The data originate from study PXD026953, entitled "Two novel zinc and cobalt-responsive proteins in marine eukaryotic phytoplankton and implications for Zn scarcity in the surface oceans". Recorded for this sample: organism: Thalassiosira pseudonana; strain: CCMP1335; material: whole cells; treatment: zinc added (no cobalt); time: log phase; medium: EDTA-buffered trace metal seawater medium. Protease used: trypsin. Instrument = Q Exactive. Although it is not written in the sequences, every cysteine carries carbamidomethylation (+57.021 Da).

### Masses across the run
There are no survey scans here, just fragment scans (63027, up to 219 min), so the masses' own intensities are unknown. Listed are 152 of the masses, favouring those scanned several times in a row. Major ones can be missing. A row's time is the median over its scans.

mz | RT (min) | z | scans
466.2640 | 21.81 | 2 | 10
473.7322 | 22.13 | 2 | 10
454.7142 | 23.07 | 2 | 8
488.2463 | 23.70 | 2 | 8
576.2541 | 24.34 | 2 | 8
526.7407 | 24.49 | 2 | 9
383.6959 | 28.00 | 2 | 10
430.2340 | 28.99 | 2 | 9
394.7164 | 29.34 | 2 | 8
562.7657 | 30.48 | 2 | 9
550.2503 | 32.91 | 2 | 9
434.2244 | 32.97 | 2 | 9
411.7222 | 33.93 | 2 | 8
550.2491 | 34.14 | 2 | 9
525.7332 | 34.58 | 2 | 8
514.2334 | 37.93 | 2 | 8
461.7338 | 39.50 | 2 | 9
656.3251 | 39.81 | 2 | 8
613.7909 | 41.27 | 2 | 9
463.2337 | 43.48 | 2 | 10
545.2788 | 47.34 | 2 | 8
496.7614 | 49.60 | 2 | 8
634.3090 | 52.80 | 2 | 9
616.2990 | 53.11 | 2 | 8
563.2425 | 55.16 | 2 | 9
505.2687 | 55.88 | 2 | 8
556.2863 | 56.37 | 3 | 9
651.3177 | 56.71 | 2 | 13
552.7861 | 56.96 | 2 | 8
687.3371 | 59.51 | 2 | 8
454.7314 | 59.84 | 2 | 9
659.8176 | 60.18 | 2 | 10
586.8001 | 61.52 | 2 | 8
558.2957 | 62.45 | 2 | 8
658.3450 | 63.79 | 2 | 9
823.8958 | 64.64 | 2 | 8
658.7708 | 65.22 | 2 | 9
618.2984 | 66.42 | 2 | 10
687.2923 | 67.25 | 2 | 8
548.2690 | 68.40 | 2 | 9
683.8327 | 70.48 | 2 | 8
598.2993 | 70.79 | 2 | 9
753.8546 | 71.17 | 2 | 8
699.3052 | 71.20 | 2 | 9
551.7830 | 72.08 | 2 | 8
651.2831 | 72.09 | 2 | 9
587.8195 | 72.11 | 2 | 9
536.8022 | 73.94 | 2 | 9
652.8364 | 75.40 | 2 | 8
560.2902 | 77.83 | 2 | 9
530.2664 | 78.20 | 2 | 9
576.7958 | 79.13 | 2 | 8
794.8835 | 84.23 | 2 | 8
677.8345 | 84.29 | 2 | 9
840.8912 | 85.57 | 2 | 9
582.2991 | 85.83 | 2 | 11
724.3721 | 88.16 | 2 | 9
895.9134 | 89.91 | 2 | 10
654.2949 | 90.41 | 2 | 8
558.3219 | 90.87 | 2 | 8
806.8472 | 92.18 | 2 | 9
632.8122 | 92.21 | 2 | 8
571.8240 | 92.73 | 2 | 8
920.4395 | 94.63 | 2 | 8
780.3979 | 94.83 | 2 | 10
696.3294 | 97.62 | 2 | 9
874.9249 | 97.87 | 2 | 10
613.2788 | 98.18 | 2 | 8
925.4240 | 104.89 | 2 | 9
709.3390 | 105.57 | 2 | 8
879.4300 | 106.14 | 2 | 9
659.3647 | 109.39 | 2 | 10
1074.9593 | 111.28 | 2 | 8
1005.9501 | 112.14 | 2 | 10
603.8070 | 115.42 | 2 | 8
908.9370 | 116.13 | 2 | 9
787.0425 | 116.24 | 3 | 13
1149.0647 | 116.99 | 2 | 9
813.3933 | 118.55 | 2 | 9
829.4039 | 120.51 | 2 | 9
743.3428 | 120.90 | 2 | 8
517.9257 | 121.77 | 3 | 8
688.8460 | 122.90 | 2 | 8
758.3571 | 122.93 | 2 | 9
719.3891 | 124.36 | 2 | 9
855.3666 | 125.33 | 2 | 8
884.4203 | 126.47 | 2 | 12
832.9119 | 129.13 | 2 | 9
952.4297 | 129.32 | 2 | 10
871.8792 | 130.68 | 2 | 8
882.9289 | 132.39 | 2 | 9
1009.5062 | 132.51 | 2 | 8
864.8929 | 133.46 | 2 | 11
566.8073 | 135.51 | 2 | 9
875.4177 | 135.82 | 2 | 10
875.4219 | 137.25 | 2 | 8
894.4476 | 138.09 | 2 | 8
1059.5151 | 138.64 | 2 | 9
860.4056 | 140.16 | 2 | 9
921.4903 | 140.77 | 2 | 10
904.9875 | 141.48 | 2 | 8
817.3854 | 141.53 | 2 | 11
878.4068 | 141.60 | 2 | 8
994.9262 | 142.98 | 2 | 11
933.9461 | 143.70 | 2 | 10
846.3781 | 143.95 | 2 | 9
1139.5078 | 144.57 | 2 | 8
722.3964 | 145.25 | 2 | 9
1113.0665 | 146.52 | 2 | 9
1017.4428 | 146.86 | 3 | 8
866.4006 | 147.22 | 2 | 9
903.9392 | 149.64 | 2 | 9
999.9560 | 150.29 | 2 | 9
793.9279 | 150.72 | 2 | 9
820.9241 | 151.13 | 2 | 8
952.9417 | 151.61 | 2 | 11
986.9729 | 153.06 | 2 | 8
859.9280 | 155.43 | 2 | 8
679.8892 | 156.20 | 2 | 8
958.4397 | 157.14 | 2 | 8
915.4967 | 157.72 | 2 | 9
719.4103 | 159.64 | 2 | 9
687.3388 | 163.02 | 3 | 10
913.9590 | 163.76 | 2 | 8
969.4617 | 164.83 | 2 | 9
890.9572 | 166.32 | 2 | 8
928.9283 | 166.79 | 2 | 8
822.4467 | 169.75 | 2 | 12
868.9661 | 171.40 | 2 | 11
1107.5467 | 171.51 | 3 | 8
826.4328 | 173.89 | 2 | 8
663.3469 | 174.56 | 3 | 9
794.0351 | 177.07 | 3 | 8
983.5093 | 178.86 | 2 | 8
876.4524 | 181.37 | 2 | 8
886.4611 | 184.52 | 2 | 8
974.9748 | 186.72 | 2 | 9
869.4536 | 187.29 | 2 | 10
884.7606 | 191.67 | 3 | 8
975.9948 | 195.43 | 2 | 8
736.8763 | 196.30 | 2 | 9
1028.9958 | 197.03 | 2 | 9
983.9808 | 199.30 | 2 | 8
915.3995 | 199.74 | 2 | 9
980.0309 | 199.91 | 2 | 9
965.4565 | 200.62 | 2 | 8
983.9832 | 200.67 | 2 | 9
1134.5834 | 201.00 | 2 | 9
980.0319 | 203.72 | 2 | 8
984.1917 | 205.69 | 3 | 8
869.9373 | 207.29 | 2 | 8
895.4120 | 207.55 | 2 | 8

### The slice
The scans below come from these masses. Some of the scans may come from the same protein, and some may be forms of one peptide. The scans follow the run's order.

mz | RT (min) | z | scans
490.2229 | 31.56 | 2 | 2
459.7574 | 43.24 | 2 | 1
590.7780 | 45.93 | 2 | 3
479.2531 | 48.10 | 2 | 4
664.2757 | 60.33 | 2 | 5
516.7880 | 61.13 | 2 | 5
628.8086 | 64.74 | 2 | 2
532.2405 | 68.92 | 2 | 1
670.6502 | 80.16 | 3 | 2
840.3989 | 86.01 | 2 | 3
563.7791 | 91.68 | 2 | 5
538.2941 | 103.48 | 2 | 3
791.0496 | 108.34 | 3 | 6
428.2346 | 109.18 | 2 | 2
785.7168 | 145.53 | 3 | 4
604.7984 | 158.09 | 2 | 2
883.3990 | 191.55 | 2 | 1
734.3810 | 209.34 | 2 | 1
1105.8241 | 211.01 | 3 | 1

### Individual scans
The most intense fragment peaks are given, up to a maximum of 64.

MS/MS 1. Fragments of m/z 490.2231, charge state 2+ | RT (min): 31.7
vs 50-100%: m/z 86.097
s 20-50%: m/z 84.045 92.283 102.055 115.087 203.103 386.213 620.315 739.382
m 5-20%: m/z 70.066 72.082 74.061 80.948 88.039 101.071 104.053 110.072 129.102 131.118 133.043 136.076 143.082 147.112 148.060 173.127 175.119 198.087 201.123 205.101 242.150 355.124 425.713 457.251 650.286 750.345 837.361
Sequence: AAGCYAPGGR, 90%
Source protein: HisD, histidinol dehydrogenase (THAPS_269935, B5YLM0, Thalassiosira pseudonana)
Explained peaks: imm(P) 70.066, a2 115.087, imm(C(cam)) 133.043, imm(Y) 136.076, b2 143.082, y1 175.119, y4 386.213, y5 457.251, y6 620.315, y8 837.361

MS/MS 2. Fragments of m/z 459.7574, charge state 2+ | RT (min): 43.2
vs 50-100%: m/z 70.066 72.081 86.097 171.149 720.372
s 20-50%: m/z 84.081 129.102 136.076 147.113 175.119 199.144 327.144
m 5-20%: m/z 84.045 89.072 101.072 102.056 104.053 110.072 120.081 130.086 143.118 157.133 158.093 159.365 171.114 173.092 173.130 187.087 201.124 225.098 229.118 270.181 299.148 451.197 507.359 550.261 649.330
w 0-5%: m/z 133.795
Sequence: VVAVVCGSK, 99%
Source protein: Spermidine synthase (THAPSDRAFT_21371, B8BUZ5, Thalassiosira pseudonana)
Explained peaks: imm(V) 72.081, imm(K-NH3) 84.081, y1-H2O 129.102, y1-NH3 130.086, internal-VA-CO 143.118, y1 147.113, internal-VA 171.114, a2 171.149, b2 199.144, b3 270.181, y4 451.197, y5 550.261, y6 649.330, y7 720.372

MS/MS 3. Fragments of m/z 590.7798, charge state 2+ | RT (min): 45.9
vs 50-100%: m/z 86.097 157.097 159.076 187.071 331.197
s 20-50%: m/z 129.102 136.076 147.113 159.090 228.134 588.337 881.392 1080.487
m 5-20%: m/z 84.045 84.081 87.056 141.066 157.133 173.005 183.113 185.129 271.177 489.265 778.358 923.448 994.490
Sequence: GEADGYVGTPSK, 99%
Source protein: peptidylprolyl isomerase (THAPSDRAFT_36431, B8C931, Thalassiosira pseudonana)
Explained peaks: imm(E-H2O) 84.045, imm(K-NH3) 84.081, y1-H2O 129.102, imm(Y) 136.076, y1 147.113, internal-VG 157.097, a2 159.076, b2 187.071, y3 331.197, y5 489.265, y6 588.337, y9 923.448, y10 994.490

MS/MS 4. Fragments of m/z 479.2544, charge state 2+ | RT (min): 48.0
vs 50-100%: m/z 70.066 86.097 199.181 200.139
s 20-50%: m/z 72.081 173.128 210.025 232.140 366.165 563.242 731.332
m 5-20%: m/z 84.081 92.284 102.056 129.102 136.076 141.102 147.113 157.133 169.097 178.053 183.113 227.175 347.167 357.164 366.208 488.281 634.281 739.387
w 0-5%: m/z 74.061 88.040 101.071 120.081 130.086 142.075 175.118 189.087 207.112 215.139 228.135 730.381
Sequence: LIPATDDGR, 99%
Source protein: 4-hydroxy-tetrahydrodipicolinate reductase (THAPSDRAFT_28544, B8C5E0, Thalassiosira pseudonana)
Explained peaks: imm(P) 70.066, imm(T) 74.061, imm(L/I) 86.097, imm(D) 88.040, internal-PA-CO 141.102, internal-PA 169.097, y1 175.118, a2 199.181, b2 227.175, y2 232.140, y3 347.167, y7-H2O^2+ 357.164, y7^2+ 366.165, y5 563.242, y6 634.281, y7 731.332

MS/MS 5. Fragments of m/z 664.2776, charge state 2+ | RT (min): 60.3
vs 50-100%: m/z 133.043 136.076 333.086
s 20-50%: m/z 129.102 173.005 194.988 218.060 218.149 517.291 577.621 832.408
Sequence: CGDYDAEVEAAK, 90%
Source protein: Spermidine synthase (THAPSDRAFT_21371, B8BUZ5, Thalassiosira pseudonana)
Explained peaks: y1-H2O 129.102, a1 133.043, imm(Y) 136.076, b2 218.060, y2 218.149, b3 333.086, y5 517.291, y8 832.408

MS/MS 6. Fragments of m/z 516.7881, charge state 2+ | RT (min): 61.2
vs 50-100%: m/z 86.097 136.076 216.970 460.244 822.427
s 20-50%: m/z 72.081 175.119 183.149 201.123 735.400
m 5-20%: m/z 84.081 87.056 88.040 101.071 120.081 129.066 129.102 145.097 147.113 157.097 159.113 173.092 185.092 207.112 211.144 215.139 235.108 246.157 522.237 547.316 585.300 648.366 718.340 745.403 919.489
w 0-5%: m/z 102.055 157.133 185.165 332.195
Sequence: LPSSTSVSVR, 99%
Source protein: Spermidine synthase (THAPSDRAFT_21371, B8BUZ5, Thalassiosira pseudonana)
Explained peaks: imm(V) 72.081, imm(L/I) 86.097, internal-PS-CO 157.097, y1 175.119, a2 183.149, internal-PS 185.092, b2 211.144, y9^2+ 460.244, y5 547.316, y6 648.366, y7 735.400, y8 822.427, y9 919.489

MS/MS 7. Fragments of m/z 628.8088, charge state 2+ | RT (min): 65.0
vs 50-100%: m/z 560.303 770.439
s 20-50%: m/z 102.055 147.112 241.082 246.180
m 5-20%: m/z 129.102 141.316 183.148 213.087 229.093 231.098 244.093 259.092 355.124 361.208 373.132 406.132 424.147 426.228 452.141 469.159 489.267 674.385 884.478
Sequence: EENNPIAQDVK, 99%
Source protein: inorganic diphosphatase (THAPSDRAFT_269348, B8C6T9, Thalassiosira pseudonana)
Explained peaks: a1 102.055, y1-H2O 129.102, y1 147.112, internal-NN 229.093, a2 231.098, b2-H2O 241.082, internal-EN 244.093, y2 246.180, b2 259.092, b3-H2O 355.124, y3 361.208, b3 373.132, y4 489.267, y5 560.303, y7 770.439, y8 884.478

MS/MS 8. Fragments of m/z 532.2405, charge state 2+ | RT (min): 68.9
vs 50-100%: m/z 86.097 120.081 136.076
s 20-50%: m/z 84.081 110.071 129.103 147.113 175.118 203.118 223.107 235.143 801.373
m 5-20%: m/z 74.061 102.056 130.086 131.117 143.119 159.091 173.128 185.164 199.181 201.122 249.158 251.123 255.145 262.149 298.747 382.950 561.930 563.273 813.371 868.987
Sequence: unknown

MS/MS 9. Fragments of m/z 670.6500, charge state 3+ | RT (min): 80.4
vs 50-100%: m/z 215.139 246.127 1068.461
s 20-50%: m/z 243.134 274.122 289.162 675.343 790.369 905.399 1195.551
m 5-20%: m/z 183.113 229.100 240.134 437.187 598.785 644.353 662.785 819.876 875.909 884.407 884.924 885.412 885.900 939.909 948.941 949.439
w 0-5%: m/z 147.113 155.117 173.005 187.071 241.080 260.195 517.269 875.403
Sequence: LEEGEEKPPTTCESYLK, 90%
Source protein: Spermidine synthase (THAPSDRAFT_21371, B8BUZ5, Thalassiosira pseudonana)
Explained peaks: y1 147.113, a2 215.139, b2 243.134, y2 260.195, y14^2+ 819.876, y15-H2O^2+ 875.403, y15-NH3^2+ 875.909, y15^2+ 884.407, y16-H2O^2+ 939.909, y16^2+ 948.941, y16^2+ iso1 949.439, y10 1195.551

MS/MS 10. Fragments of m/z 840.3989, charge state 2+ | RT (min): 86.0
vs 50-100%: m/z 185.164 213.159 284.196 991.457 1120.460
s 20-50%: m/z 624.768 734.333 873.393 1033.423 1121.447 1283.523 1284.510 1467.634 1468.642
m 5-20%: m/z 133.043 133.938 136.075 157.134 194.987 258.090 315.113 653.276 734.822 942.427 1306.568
Sequence: IVAIYSCPEGGAEGEK, 90%
Source protein: Spermidine synthase (THAPSDRAFT_21371, B8BUZ5, Thalassiosira pseudonana)
Explained peaks: imm(C(cam)) 133.043, imm(Y) 136.075, a2 185.164, b2 213.159, internal-CP 258.090, b3 284.196, y14^2+ 734.333, y9 873.393, y10 1033.423, y11 1120.460, y12 1283.523, y14 1467.634, y14 iso1 1468.642

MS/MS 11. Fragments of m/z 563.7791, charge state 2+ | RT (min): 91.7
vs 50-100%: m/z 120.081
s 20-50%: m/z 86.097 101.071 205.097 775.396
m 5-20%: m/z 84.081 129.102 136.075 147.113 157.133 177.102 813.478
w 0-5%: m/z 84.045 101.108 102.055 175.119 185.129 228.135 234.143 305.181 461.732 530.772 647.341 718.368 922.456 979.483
Sequence: FGFGAENVASK, 99%
Source protein: transketolase (TKT1, B8BQU3, Thalassiosira pseudonana)
Explained peaks: imm(E-H2O) 84.045, imm(K-NH3) 84.081, imm(K) 101.108, imm(E) 102.055, imm(F) 120.081, y1-H2O 129.102, y1 147.113, a2 177.102, b2 205.097, y2 234.143, y3 305.181, y9^2+ 461.732, y6 647.341, y7 718.368, y8 775.396, y9 922.456, y10 979.483

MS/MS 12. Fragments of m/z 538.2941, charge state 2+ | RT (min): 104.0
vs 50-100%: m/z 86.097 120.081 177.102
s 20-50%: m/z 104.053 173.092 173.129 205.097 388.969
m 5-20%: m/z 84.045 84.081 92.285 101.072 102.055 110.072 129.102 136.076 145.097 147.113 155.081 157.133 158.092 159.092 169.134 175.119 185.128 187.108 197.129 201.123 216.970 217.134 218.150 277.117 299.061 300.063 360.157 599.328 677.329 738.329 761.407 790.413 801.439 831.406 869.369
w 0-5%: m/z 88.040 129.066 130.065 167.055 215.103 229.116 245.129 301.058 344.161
Sequence: TAILGAMGVDK, 90%
Source protein: Spermidine synthase (THAPSDRAFT_21371, B8BUZ5, Thalassiosira pseudonana)
Explained peaks: imm(K-NH3) 84.081, imm(L/I) 86.097, imm(D) 88.040, imm(M) 104.053, y1-H2O 129.102, a2 145.097, y1 147.113, b2-H2O 155.081, b2 173.092, y7 677.329, y8 790.413

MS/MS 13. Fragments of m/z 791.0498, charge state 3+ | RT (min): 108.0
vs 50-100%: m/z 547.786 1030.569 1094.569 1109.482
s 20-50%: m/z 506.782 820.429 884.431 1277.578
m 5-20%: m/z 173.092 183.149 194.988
Sequence: AEQGSHVVDEGPAPITYM[Oxidation]NALR, 60%
Source protein: Major facilitator superfamily (MFS) profile domain-containing protein (THAPSDRAFT_22565, B8C1V2, Thalassiosira pseudonana), if the peptide is right
Explained peaks: a2 173.092, y9^2+ 547.786, y7-CH4SO 820.429, y7 884.431, y9-CH4SO 1030.569, y9 1094.569, b11 1109.482, b13 1277.578

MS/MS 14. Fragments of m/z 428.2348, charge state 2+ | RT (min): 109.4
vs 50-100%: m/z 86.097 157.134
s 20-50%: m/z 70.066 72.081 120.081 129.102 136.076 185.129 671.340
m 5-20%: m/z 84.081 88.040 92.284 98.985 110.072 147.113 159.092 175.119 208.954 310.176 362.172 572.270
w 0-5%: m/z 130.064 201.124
Sequence: ALVDFYK, 95%
Source protein: transketolase (TKT1, B8BQU3, Thalassiosira pseudonana)
Explained peaks: imm(V) 72.081, imm(K-NH3) 84.081, imm(L/I) 86.097, imm(D) 88.040, imm(F) 120.081, y1-H2O 129.102, imm(Y) 136.076, y1 147.113, a2 157.134, b2 185.129, y2 310.176, internal-VDF 362.172, y4 572.270, y5 671.340

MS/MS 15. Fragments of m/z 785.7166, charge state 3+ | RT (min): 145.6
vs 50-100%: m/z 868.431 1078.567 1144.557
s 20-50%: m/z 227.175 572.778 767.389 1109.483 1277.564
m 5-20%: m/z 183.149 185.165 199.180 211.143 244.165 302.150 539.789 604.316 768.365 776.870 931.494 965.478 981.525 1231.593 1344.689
Sequence: AEQGSHVVDEGPAPITYMNALR, 90%
Source protein: Major facilitator superfamily (MFS) profile domain-containing protein (THAPSDRAFT_22565, B8C1V2, Thalassiosira pseudonana)
Explained peaks: internal-PI-CO 183.149, internal-PI 211.143, y9^2+ 539.789, y5 604.316, y6 767.389, y7 868.431, y8 981.525, y9 1078.567, b11 1109.483, b13 1277.564

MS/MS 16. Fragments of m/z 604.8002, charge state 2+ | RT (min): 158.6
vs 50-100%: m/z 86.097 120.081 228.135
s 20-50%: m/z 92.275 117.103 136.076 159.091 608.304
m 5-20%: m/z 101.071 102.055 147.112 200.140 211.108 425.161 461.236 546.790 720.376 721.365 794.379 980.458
Sequence: VQWWFGDAAK picked at isotope +1, 99%
Source protein: Spermidine synthase (THAPSDRAFT_21371, B8BUZ5, Thalassiosira pseudonana)
Explained peaks: imm(Q) 101.071, imm(F) 120.081, y1 147.112, imm(W) 159.091, a2 200.140, b2-NH3 211.108, b2 228.135, y5 461.236, y6 608.304, y7 794.379, y8 980.458

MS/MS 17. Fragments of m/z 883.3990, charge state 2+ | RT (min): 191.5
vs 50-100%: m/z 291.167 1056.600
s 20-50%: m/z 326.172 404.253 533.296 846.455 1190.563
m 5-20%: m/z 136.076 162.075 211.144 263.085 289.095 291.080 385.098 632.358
Sequence: CFGDDDPIDVVEIGSK, 90%
Source protein: inorganic diphosphatase (THAPSDRAFT_269348, B8C6T9, Thalassiosira pseudonana)
Explained peaks: internal-PI 211.144, y3 291.167, internal-DPI 326.172, y4 404.253, y5 533.296, y6 632.358, y8 846.455, y10 1056.600

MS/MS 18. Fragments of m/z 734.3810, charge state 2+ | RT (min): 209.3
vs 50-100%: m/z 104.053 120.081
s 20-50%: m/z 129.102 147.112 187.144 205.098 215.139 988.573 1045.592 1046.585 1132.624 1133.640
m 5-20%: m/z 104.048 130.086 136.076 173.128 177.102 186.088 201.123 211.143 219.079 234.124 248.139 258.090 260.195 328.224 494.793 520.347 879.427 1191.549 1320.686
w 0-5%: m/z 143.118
Sequence: FGMSGPLEELFIK, 99%
Source protein: transketolase (TKT1, B8BQU3, Thalassiosira pseudonana)
Explained peaks: imm(M) 104.053, imm(F) 120.081, y1-H2O 129.102, y1-NH3 130.086, y1 147.112, a2 177.102, b2 205.098, internal-PL 211.143, internal-MS 219.079, y2 260.195, y8^2+ 494.793, y4 520.347, y8 988.573, y9 1045.592, y10 1132.624, y12 1320.686

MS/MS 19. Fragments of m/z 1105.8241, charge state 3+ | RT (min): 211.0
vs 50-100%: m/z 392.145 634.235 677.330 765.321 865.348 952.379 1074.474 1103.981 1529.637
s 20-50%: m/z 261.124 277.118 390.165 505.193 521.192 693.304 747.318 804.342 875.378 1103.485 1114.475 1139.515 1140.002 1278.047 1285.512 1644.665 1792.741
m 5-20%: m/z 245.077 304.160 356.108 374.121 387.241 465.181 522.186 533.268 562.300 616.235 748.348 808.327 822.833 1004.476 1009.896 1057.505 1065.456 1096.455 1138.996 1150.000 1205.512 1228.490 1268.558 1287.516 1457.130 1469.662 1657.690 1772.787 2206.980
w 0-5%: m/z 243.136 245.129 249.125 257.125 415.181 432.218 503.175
Sequence: unassigned

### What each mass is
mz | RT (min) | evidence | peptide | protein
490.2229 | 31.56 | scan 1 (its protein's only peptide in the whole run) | AAGCYAPGGR | HisD, histidinol dehydrogenase (B5YLM0) (rests on one peptide)
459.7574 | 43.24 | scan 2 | VVAVVCGSK | Spermidine synthase (B8BUZ5)
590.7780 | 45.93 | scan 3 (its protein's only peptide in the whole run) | GEADGYVGTPSK | peptidylprolyl isomerase (B8C931) (rests on one peptide)
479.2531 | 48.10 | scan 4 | LIPATDDGR | 4-hydroxy-tetrahydrodipicolinate reductase (B8C5E0)
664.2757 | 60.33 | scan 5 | CGDYDAEVEAAK | Spermidine synthase (B8BUZ5)
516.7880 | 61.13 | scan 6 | LPSSTSVSVR | Spermidine synthase (B8BUZ5)
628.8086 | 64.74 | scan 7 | EENNPIAQDVK | inorganic diphosphatase (B8C6T9)
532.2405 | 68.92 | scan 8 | unknown | -
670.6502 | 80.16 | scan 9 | LEEGEEKPPTTCESYLK | Spermidine synthase (B8BUZ5)
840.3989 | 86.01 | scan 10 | IVAIYSCPEGGAEGEK | Spermidine synthase (B8BUZ5)
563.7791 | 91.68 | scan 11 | FGFGAENVASK | TKT1
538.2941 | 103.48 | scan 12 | TAILGAMGVDK | Spermidine synthase (B8BUZ5)
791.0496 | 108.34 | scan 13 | AEQGSHVVDEGPAPITYM[Oxidation]NALR (uncertain) | Major facilitator superfamily (MFS) profile domain-containing protein (B8C1V2), if the peptide is right
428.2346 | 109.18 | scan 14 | ALVDFYK | TKT1
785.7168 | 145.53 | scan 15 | AEQGSHVVDEGPAPITYMNALR | Major facilitator superfamily (MFS) profile domain-containing protein (B8C1V2)
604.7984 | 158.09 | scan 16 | VQWWFGDAAK picked at isotope +1 | Spermidine synthase (B8BUZ5)
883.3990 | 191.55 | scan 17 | CFGDDDPIDVVEIGSK | inorganic diphosphatase (B8C6T9)
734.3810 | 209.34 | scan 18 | FGMSGPLEELFIK | TKT1
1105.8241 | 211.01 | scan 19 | unknown | -

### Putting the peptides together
- Scans 2, 5, 6, 9, 10, 12 and 16: 7 peptides of Spermidine synthase (THAPSDRAFT_21371, B8BUZ5, Thalassiosira pseudonana). These scans cover residues 82-98, 214-223, 361-372, 479-489, 563-571, 590-605 and 895-904 of its 970 residues.
- Scans 7 and 17: 2 peptides of inorganic diphosphatase (THAPSDRAFT_269348, B8C6T9, Thalassiosira pseudonana). These scans cover residues 98-108 and 142-157 of its 271 residues.
- Scans 11, 14 and 18: 3 peptides of transketolase (TKT1, B8BQU3, Thalassiosira pseudonana). These scans cover residues 664-687 and 690-696 of its 719 residues.